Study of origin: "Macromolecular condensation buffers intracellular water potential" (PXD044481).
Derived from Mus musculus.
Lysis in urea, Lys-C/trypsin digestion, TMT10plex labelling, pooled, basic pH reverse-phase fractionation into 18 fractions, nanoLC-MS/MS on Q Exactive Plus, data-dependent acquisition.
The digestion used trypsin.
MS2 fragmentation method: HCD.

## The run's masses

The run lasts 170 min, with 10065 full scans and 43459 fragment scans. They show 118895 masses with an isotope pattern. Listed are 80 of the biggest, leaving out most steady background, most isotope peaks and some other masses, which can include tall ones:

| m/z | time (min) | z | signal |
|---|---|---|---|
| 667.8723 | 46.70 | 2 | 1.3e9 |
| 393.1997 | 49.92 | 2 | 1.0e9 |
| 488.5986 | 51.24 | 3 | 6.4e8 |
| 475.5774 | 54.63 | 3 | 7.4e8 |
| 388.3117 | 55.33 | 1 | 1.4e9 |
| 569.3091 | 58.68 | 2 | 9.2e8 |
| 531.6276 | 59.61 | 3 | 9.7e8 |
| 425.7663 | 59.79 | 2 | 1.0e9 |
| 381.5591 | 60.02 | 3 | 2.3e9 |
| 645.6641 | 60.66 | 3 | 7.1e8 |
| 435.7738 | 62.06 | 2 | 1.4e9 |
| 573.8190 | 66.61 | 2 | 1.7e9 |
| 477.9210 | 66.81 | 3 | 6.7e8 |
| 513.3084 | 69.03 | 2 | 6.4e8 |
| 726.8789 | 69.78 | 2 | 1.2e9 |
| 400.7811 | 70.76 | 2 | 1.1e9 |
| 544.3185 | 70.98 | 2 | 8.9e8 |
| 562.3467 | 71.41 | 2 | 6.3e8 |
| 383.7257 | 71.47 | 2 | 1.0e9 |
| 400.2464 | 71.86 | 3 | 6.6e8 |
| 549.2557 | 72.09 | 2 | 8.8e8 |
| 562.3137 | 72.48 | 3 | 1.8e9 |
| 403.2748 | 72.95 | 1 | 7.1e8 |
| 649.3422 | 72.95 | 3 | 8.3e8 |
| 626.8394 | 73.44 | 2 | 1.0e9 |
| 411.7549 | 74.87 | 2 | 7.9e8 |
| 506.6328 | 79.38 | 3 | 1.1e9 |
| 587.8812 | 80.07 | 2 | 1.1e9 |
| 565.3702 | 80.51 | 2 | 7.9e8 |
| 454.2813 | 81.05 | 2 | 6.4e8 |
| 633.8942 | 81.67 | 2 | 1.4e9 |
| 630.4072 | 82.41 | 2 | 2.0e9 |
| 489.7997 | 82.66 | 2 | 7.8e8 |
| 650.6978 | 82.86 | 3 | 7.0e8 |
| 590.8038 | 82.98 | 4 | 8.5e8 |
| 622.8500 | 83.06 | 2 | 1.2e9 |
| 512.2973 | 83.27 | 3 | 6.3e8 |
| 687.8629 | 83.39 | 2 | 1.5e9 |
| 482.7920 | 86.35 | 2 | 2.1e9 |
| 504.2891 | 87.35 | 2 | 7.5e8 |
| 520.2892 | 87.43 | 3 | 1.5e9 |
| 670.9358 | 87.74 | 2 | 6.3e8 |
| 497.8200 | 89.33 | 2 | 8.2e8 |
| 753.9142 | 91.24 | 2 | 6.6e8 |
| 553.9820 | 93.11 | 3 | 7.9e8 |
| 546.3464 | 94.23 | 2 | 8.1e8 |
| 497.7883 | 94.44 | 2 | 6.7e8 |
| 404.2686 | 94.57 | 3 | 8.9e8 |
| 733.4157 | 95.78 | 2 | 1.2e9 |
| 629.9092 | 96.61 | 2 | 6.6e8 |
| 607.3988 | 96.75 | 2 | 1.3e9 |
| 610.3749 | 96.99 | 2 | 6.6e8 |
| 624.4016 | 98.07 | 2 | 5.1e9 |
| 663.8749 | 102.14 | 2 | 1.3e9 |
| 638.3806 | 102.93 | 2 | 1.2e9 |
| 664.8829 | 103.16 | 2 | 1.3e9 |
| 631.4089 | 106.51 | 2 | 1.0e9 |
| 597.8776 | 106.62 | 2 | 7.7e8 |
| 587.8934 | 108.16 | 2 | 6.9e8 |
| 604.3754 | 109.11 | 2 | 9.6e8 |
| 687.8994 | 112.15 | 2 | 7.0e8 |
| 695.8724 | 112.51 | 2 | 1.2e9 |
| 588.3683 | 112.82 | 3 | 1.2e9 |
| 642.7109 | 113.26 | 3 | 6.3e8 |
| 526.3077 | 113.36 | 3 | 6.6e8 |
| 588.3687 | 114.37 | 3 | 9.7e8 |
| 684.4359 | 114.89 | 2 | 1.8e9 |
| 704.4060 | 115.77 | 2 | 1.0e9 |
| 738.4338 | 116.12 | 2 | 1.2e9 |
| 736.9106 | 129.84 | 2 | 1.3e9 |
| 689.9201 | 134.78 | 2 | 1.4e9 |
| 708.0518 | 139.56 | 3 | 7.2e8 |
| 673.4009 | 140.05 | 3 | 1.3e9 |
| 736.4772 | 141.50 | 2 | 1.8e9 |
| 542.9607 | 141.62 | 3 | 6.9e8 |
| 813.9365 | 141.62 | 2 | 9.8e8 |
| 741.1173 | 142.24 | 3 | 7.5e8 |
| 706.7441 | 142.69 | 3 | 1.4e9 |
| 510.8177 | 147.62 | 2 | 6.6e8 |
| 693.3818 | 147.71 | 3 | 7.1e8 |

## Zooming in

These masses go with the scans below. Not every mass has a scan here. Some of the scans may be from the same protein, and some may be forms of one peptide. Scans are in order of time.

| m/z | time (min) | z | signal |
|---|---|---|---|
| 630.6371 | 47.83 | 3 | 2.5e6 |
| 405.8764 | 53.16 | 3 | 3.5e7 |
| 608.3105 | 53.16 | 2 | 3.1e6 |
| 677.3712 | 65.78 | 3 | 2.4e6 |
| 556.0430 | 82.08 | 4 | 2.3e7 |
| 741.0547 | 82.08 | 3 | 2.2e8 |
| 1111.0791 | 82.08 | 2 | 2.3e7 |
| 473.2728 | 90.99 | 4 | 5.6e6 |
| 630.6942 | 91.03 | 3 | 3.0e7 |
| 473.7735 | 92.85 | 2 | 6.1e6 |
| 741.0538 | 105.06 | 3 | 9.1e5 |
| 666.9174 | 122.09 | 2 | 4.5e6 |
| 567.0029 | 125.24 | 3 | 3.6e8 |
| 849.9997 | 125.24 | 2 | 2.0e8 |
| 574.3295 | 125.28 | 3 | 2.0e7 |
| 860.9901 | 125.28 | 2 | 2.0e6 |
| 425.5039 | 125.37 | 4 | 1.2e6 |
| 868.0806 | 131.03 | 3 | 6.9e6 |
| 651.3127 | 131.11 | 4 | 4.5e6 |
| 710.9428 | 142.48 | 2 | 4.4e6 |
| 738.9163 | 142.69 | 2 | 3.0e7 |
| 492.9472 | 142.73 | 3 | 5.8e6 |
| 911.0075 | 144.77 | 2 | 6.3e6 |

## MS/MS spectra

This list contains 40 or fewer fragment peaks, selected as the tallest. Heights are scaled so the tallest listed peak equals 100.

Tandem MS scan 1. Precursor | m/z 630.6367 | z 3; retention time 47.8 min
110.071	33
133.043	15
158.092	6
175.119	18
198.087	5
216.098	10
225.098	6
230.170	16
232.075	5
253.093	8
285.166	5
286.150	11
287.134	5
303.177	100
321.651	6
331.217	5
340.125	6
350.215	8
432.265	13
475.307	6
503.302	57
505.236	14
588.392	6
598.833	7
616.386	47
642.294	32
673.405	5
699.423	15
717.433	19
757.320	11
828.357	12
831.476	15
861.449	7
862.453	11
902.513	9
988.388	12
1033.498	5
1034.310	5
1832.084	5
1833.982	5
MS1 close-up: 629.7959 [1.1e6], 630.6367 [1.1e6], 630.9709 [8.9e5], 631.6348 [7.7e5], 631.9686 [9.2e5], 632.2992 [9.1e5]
Identified fragments:
- imm. H, 110.07
- imm. C(cam), 133.04
- y1-NH3, 158.09
- y1, 175.12
- internal TN-H2O, 198.09
- internal TN, 216.10
- internal HS, 225.10
- intact tag, 230.17
- internal AC[+57.0215], 232.08
- internal DH, 253.09
- y2-H2O, 285.17
- y2-NH3, 286.15
- internal TNA, 287.13
- y2, 303.18
- y5++, 321.65
- b1, 331.22
- internal DHS, 340.13
- b2, 432.27
- a3, 475.31
- b3, 503.30
- y4, 505.24
- a4, 588.39
- b4, 616.39
- y5, 642.29
- b5-H2O, 699.42
- b5, 717.43
- y6, 757.32
- y7, 828.36
- b6, 831.48
- b7, 902.51
- y8, 988.39
Peptide candidates: {"[+229.1629]-TTALTNAC[+57.0215]ADHSDQR": "high, 99%"}

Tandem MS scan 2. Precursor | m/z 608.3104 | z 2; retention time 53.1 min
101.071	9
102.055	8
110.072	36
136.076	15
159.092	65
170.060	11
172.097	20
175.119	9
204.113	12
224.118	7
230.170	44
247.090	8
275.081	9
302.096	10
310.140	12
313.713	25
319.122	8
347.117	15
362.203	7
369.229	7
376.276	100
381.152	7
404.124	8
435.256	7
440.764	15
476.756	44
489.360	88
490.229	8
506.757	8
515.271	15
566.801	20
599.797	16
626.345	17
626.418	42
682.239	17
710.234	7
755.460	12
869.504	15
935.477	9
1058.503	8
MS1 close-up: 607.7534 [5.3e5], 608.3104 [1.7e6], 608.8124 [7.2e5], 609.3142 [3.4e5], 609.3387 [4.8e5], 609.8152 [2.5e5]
Identified fragments:
- imm. E, 102.06
- imm. H, 110.07
- imm. W, 159.09
- intact tag, 230.17
- internal C[+57.0215]N, 275.08
- a2, 319.12
- b2, 347.12
- y4-H2O++, 369.23
- y1, 376.28
- internal NEH, 381.15
- internal C[+57.0215]NE, 404.12
- y5++, 435.26
- y2, 489.36
- y6-NH3++, 506.76
- y6++, 515.27
- prec-NH3++, 599.80
- y3, 626.42
- b5-NH3, 710.23
- y4, 755.46
- y5, 869.50
Peptide candidates: {"WC[+57.0215]NEHLK[+229.1629]": "high, 99%"}

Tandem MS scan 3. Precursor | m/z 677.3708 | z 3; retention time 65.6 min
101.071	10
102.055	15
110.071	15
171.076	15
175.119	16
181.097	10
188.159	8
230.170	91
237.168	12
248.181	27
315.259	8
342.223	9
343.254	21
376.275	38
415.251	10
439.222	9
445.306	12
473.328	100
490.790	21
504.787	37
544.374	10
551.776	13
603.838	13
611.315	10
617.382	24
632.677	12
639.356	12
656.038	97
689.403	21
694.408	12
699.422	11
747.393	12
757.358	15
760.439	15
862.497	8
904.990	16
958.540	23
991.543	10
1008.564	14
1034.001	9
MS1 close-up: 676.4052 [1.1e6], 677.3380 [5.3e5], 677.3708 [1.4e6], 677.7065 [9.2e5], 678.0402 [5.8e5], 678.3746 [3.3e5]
Identified fragments:
- imm. E, 102.06
- intact tag, 230.17
- y2++, 237.17
- y1, 376.28
- y2, 473.33
- prec-CH4SO+++, 656.04
- y4, 689.40
- y5, 760.44
- y7, 958.54
- b7-CH4SO, 1008.56
Peptide candidates: {"[+229.1629]-M[+15.9949]LREPAEPTASEPK[+229.1629]": "fairly high, 90%"}

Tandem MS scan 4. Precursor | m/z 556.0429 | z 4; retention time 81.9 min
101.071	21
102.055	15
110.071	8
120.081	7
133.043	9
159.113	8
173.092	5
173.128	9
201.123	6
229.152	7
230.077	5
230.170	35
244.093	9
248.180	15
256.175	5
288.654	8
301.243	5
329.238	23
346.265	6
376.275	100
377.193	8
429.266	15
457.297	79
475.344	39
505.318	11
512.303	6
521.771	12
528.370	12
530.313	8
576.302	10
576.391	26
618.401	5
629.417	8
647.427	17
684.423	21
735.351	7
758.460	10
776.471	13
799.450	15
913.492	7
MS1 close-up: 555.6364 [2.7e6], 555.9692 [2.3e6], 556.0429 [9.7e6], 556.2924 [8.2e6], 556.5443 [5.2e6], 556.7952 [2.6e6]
Identified fragments:
- imm. Q, 101.07
- imm. E, 102.06
- imm. C(cam), 133.04
- internal AT, 173.09
- internal TV-CO, 173.13
- internal TV, 201.12
- internal DN, 230.08
- intact tag, 230.17
- internal QD, 244.09
- a1, 301.24
- b1, 329.24
- y1, 376.28
- y6-H2O++, 429.27
- b2, 457.30
- y2, 475.34
- a3, 528.37
- y3, 576.39
- y4-H2O, 629.42
- y4, 647.43
- b4, 684.42
- y5-H2O, 758.46
- y5, 776.47
- b5, 799.45
- b6, 913.49
Peptide candidates: {"[+229.1629]-VQVQDNEGC[+57.0215]SVEATVK[+229.1629]": "high, 99%"}

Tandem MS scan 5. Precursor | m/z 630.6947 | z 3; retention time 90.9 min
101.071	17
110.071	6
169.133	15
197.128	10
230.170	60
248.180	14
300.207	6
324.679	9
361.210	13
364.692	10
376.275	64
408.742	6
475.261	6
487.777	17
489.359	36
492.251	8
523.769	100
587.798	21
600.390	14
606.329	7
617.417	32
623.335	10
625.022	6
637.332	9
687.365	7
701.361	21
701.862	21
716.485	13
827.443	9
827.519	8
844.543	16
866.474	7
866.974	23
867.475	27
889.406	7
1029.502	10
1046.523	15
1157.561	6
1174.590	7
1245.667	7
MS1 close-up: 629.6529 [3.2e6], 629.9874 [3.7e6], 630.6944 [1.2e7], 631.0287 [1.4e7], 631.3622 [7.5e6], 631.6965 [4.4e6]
Identified fragments:
- imm. Q, 101.07
- internal PV-CO, 169.13
- internal PV, 197.13
- intact tag, 230.17
- b3++, 324.68
- b1, 361.21
- b4-NH3++, 364.69
- y1, 376.28
- y2, 489.36
- b2, 492.25
- b7++, 523.77
- b8++, 587.80
- y3-NH3, 600.39
- y3, 617.42
- prec-NH3+++, 625.02
- b9++, 637.33
- b10++, 701.36
- b10++ 13C, 701.86
- y4, 716.49
- b5-NH3, 827.44
- y5-NH3, 827.52
- y5, 844.54
- b7-NH3, 1029.50
- b7, 1046.52
- b8-NH3, 1157.56
- b8, 1174.59
Peptide candidates: {"[+229.1629]-MMRPVSDQVQIK[+229.1629]": "high, 99%"}

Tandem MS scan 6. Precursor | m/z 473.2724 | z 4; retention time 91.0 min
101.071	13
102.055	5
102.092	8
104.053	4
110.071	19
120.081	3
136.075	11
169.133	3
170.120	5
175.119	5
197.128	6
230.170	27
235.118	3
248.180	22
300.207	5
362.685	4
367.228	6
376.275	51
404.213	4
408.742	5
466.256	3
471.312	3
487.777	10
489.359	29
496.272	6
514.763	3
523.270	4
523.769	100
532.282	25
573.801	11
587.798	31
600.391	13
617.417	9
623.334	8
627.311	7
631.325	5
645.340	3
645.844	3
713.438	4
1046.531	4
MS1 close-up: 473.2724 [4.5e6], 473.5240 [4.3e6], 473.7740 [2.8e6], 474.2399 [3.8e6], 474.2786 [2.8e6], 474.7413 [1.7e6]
The same neutral mass as scan 5, at another charge and at about the same time. The peaks in common include that scan's b7, b7++, b8++, y1, y2 and y3.
Identified fragments:
- imm. Q, 101.07
- imm. M, 104.05
- internal PV-CO, 169.13
- internal PV, 197.13
- intact tag, 230.17
- y1, 376.28
- b6++, 466.26
- y2, 489.36
- b7-H2O++, 514.76
- b7++, 523.77
- b8++, 587.80
- y3-NH3, 600.39
- y3, 617.42
- b3-NH3, 631.33
- b7, 1046.53
Peptide candidates: {"[+229.1629]-MMRPVSDQVQIK[+229.1629]": "high, 99%"}

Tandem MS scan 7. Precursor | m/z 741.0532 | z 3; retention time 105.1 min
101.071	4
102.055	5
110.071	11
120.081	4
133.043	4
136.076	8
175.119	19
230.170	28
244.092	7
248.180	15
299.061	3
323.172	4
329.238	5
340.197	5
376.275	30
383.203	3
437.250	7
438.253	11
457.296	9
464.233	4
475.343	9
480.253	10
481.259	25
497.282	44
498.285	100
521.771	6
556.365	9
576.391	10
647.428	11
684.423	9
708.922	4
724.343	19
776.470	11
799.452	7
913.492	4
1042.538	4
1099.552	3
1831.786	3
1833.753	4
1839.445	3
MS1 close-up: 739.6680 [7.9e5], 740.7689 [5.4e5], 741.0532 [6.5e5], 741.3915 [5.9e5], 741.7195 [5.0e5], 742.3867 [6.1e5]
The same neutral mass as scan 4, at another charge, but 23 min later. Shared peaks include scan 4's b4, b5, b6, y1, y2, y3, y4 and y5.
Identified fragments:
- imm. Q, 101.07
- imm. E, 102.06
- imm. C(cam), 133.04
- intact tag, 230.17
- b1, 329.24
- y1, 376.28
- b2, 457.30
- y2, 475.34
- b3, 556.37
- y3, 576.39
- y4, 647.43
- b4, 684.42
- y5, 776.47
- b5, 799.45
- b6, 913.49
- b7, 1042.54
- b8, 1099.55
Peptide candidates: {"[+229.1629]-VQVQDNEGC[+57.0215]SVEATVK[+229.1629]": "high, 99%"}

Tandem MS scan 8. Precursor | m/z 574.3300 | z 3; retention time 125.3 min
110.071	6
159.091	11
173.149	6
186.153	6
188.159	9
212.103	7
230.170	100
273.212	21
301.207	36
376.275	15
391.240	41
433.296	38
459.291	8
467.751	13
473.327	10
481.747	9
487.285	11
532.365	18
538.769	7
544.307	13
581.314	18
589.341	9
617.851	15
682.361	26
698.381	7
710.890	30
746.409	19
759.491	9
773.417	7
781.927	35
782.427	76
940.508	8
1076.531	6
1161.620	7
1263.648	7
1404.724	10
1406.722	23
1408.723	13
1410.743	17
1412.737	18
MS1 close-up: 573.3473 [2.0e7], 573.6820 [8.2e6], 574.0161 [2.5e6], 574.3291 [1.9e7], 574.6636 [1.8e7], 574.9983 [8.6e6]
Identified fragments:
- imm. W, 159.09
- internal GPG, 212.10
- intact tag, 230.17
- a1, 273.21
- b1, 301.21
- y1, 376.28
- y2, 433.30
- a2, 459.29
- b2, 487.29
- y3, 532.37
- b3, 544.31
- y10++, 589.34
- y11++, 617.85
- b5, 698.38
- y12++, 710.89
- y6, 759.49
- b9, 1076.53
Peptide candidates: {"[+229.1629]-AWGPGLEGGIVGK[+229.1629] with a sodium ion in place of a proton (+21.982 Da) (unlocalised)": "fairly high, 90%"}

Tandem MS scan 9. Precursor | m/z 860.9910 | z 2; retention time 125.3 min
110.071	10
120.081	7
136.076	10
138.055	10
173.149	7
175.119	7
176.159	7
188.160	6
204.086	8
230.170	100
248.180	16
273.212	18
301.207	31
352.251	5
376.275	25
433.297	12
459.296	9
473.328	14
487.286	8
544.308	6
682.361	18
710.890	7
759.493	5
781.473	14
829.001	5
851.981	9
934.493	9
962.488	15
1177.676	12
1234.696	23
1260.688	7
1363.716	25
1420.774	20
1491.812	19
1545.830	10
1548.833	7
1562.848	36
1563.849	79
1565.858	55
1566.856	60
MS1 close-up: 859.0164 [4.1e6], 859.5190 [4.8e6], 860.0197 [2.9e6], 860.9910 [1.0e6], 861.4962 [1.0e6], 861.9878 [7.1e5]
The same neutral mass as scan 8, in a different charge state and at about the same time. Recurring here: that scan's b1, b2, b3, y1, y2, y6 and y12++.
Identified fragments:
- intact tag, 230.17
- a1, 273.21
- b1, 301.21
- y1, 376.28
- y2, 433.30
- b2, 487.29
- b3, 544.31
- y12++, 710.89
- y6, 759.49
- prec-H2O++, 851.98
- a7, 934.49
- b7, 962.49
- y10, 1177.68
- y11, 1234.70
- y12, 1420.77
Peptide candidates: {"[+229.1629]-AWGPGLEGGIVGK[+229.1629] with a sodium ion in place of a proton (+21.982 Da) (unlocalised)": "fairly high, 90%"}

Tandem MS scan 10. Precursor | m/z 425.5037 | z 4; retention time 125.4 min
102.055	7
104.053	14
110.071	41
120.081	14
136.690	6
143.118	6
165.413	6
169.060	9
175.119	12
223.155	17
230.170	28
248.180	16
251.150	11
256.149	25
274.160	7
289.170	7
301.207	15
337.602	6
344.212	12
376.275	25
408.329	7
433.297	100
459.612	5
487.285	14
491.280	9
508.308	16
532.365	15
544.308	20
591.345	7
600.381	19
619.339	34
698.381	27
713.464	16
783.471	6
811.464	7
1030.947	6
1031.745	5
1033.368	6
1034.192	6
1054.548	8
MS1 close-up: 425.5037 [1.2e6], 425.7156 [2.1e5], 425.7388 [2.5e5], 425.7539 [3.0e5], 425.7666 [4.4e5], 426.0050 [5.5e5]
Compared with scan 9, this peptide measures about 21.98 Da lighter. The peaks in common include scan 9's b1, b2, b3, y1 and y2.
Identified fragments:
- imm. E, 102.06
- intact tag, 230.17
- b1, 301.21
- y1, 376.28
- y2, 433.30
- b2, 487.29
- y3, 532.37
- b3, 544.31
- b5, 698.38
- a6, 783.47
- b6, 811.46
- b9, 1054.55
Peptide candidates: {"[+229.1629]-AWGPGLEGGIVGK[+229.1629]": "high, 99%"}

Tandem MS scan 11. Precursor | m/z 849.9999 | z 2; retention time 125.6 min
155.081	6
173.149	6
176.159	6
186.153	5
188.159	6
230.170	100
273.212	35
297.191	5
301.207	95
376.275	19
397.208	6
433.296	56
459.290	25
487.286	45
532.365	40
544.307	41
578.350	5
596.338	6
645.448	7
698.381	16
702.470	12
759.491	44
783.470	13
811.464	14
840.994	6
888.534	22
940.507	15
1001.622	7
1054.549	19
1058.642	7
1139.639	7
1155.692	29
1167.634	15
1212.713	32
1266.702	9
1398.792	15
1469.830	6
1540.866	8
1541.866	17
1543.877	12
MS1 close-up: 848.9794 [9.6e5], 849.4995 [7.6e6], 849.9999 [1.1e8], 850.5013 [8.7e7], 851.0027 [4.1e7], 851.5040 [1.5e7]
Same neutral mass as scan 10, in a different charge state and at about the same time. Shared peaks include scan 10's b2, b3, b5, b6, b9, y1, y2 and y3.
Identified fragments:
- internal GP, 155.08
- intact tag, 230.17
- a1, 273.21
- b1, 301.21
- y1, 376.28
- internal PGLE, 397.21
- y2, 433.30
- a2, 459.29
- b2, 487.29
- y3, 532.37
- b3, 544.31
- y10++, 578.35
- y4, 645.45
- b5, 698.38
- y5, 702.47
- y6, 759.49
- a6, 783.47
- b6, 811.46
- prec-H2O++, 840.99
- y7, 888.53
- b7, 940.51
- y8, 1001.62
- b9, 1054.55
- y9, 1058.64
- a10, 1139.64
- y10, 1155.69
- b10, 1167.63
- y11, 1212.71
- b11, 1266.70
- y12, 1398.79
Peptide candidates: {"[+229.1629]-AWGPGLEGGIVGK[+229.1629]": "high, 99%"}

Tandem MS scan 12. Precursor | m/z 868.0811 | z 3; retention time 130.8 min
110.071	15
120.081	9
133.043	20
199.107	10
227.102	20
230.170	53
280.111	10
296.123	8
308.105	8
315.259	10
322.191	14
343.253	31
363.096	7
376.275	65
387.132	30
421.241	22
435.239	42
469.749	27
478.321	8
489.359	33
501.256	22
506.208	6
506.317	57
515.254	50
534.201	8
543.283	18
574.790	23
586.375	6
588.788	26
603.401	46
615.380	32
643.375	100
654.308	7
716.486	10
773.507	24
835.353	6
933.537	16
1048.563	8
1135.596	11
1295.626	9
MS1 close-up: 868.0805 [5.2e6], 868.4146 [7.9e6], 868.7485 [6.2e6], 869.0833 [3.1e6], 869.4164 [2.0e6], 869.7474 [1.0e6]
Identified fragments:
- imm. H, 110.07
- imm. F, 120.08
- imm. C(cam), 133.04
- internal PE-CO, 199.11
- internal PE, 227.10
- intact tag, 230.17
- internal C[+57.0215]F-CO, 280.11
- internal C[+57.0215]F, 308.11
- a1, 315.26
- b3++, 322.19
- b1, 343.25
- internal C[+57.0215]SD, 363.10
- y1, 376.28
- internal PEC[+57.0215], 387.13
- b5++, 435.24
- a2, 478.32
- y2, 489.36
- b2, 506.32
- b6++, 515.25
- internal PEC[+57.0215]F, 534.20
- y3-NH3, 586.38
- b7++, 588.79
- y3, 603.40
- a3, 615.38
- b3, 643.38
- b8++, 654.31
- y4, 716.49
- y5, 773.51
- b11++, 835.35
- y6, 933.54
- y7, 1048.56
- y8, 1135.60
- y9, 1295.63
Peptide candidates: {"[+229.1629]-LYHPEC[+57.0215]FMC[+57.0215]SDC[+57.0215]GLNLK[+229.1629]": "high, 99%"}

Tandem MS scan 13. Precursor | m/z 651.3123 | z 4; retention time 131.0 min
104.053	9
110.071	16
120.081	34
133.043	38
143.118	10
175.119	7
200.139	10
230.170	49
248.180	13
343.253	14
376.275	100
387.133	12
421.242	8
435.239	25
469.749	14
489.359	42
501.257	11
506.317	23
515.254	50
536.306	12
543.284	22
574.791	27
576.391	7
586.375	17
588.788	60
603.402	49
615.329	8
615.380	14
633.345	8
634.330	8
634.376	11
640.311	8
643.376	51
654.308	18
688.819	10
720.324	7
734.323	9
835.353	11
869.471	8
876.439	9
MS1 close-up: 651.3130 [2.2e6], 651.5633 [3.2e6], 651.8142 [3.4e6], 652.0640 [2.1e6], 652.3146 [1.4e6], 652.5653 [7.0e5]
Same neutral mass as scan 12, at another charge and at about the same time. Shared peaks include scan 12's b5++, b6++, b7++, b8++, b11++, y1, y2 and y3.
Identified fragments:
- imm. M, 104.05
- imm. H, 110.07
- imm. F, 120.08
- imm. C(cam), 133.04
- intact tag, 230.17
- b1, 343.25
- y1, 376.28
- internal PEC[+57.0215], 387.13
- b5++, 435.24
- y2, 489.36
- b2, 506.32
- b6++, 515.25
- y3-NH3, 586.38
- b7++, 588.79
- y3, 603.40
- a3, 615.38
- b3, 643.38
- b8++, 654.31
- b9++, 734.32
- b11++, 835.35
- b5, 869.47
Peptide candidates: {"[+229.1629]-LYHPEC[+57.0215]FMC[+57.0215]SDC[+57.0215]GLNLK[+229.1629]": "high, 99%"}

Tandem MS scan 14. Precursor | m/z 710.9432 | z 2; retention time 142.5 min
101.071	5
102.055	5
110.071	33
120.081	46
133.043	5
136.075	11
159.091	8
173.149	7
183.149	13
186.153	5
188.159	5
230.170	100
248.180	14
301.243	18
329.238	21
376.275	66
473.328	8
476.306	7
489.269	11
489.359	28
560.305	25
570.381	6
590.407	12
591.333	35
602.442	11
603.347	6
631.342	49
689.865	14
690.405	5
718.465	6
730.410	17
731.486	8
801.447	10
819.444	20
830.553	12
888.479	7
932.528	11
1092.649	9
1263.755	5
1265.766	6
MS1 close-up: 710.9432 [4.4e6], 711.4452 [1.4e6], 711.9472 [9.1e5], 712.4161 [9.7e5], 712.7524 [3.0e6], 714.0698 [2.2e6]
Identified fragments:
- imm. E, 102.06
- imm. F, 120.08
- intact tag, 230.17
- a1, 301.24
- b1, 329.24
- y1, 376.28
- b2, 476.31
- y2, 489.36
- b3, 591.33
- y3, 602.44
- b4, 690.41
- y4, 731.49
- b5, 819.44
- y5, 830.55
- b6, 932.53
- y7, 1092.65
Peptide candidates: {"[+229.1629]-VFDVELLK[+229.1629]": "high, 99%"}

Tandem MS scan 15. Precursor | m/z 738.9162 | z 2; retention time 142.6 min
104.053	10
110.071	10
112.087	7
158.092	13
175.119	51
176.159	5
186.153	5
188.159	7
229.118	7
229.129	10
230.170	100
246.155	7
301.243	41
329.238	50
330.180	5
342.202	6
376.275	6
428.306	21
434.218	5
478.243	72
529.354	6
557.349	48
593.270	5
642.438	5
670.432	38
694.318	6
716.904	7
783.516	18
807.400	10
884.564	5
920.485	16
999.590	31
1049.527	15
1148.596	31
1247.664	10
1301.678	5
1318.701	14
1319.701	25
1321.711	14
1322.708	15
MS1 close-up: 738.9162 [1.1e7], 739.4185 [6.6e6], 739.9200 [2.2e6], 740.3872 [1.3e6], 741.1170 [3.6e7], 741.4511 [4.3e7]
Identified fragments:
- imm. M, 104.05
- imm. R-NH3, 112.09
- y1-NH3, 158.09
- y1, 175.12
- internal VE, 229.12
- y2-NH3, 229.13
- intact tag, 230.17
- y2, 246.16
- a1, 301.24
- b1, 329.24
- y3-NH3, 330.18
- internal VEI, 342.20
- b2, 428.31
- y4, 478.24
- a3, 529.35
- b3, 557.35
- y5, 593.27
- a4, 642.44
- b4, 670.43
- y6, 694.32
- b5, 783.52
- y7, 807.40
- b6, 884.56
- y8, 920.49
- b7, 999.59
- y9, 1049.53
- y10, 1148.60
Peptide candidates: {"[+229.1629]-VVEILTDMTAR": "high, 99%"}

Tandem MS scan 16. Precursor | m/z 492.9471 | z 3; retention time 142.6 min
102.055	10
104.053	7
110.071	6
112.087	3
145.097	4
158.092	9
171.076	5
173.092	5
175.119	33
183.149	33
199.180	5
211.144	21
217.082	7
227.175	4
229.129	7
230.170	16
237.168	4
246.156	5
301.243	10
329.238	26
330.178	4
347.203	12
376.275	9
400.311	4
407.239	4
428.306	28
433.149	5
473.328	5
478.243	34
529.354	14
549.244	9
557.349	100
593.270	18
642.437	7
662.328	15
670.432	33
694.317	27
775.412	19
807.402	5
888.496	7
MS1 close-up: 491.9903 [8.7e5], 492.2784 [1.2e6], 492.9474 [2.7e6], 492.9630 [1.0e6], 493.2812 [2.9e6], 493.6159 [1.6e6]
The same neutral mass as scan 15, in a different charge state and at about the same time. Shared peaks include scan 15's b3, b4, y1, y2, y4, y5, y6 and y7.
Identified fragments:
- imm. E, 102.06
- imm. M, 104.05
- imm. R-NH3, 112.09
- internal TA-CO, 145.10
- y1-NH3, 158.09
- internal TA, 173.09
- y1, 175.12
- internal IL-CO, 199.18
- internal TD, 217.08
- internal IL, 227.18
- y2-NH3, 229.13
- intact tag, 230.17
- y2, 246.16
- a1, 301.24
- b1, 329.24
- y3-NH3, 330.18
- y3, 347.20
- a2, 400.31
- b2, 428.31
- y4, 478.24
- a3, 529.35
- b3, 557.35
- y5, 593.27
- a4, 642.44
- b4, 670.43
- y6, 694.32
- y7, 807.40
Peptide candidates: {"[+229.1629]-VVEILTDMTAR": "high, 99%"}

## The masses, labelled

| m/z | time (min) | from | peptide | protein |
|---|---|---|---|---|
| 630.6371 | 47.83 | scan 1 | [+229.1629]-TTALTNAC[+57.0215]ADHSDQR | Pcsk6 |
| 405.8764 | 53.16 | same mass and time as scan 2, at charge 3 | WC[+57.0215]NEHLK[+229.1629] | Flna (or a close relative) |
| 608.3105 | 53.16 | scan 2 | WC[+57.0215]NEHLK[+229.1629] | Flna (or a close relative) |
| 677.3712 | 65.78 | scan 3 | [+229.1629]-M[+15.9949]LREPAEPTASEPK[+229.1629] | Pdlim4 |
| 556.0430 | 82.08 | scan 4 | [+229.1629]-VQVQDNEGC[+57.0215]SVEATVK[+229.1629] | Flna |
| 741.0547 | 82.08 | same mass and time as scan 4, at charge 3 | [+229.1629]-VQVQDNEGC[+57.0215]SVEATVK[+229.1629] | Flna |
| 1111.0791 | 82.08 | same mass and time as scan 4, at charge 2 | [+229.1629]-VQVQDNEGC[+57.0215]SVEATVK[+229.1629] | Flna |
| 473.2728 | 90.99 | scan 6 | [+229.1629]-MMRPVSDQVQIK[+229.1629] | Ccdc47 |
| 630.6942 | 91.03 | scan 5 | [+229.1629]-MMRPVSDQVQIK[+229.1629] | Ccdc47 |
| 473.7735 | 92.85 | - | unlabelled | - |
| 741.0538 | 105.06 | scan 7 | [+229.1629]-VQVQDNEGC[+57.0215]SVEATVK[+229.1629] | Flna |
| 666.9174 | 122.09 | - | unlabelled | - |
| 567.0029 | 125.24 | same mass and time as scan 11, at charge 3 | [+229.1629]-AWGPGLEGGIVGK[+229.1629] | Flna |
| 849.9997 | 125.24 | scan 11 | [+229.1629]-AWGPGLEGGIVGK[+229.1629] | Flna |
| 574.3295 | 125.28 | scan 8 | [+229.1629]-AWGPGLEGGIVGK[+229.1629] with a sodium ion in place of a proton (+21.982 Da); the site is not settled | Flna |
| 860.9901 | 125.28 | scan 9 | [+229.1629]-AWGPGLEGGIVGK[+229.1629] with a sodium ion in place of a proton (+21.982 Da) (unlocalised) | Flna |
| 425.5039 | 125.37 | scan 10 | [+229.1629]-AWGPGLEGGIVGK[+229.1629] | Flna |
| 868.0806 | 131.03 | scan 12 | [+229.1629]-LYHPEC[+57.0215]FMC[+57.0215]SDC[+57.0215]GLNLK[+229.1629] | Pdlim4 |
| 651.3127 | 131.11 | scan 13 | [+229.1629]-LYHPEC[+57.0215]FMC[+57.0215]SDC[+57.0215]GLNLK[+229.1629] | Pdlim4 |
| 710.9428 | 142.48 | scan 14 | [+229.1629]-VFDVELLK[+229.1629] | Fkbp1a |
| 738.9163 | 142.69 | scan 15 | [+229.1629]-VVEILTDMTAR | Grb10 |
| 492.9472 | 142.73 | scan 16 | [+229.1629]-VVEILTDMTAR | Grb10 |
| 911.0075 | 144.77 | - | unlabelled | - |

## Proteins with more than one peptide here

- Scans 2, 4, 7, 8, 9, 10 and 11: 3 peptides of Filamin-A (Flna, Q8BTM8). These scans cover residues 52-58, 581-593 and 709-724 of its 2647 residues. 1 of the peptides could also come from a close relative.
- Scans 3, 12 and 13: 2 peptides of PDZ and LIM domain protein 4 (Pdlim4, P70271). These scans cover residues 193-206 and 273-289 of its 330 residues.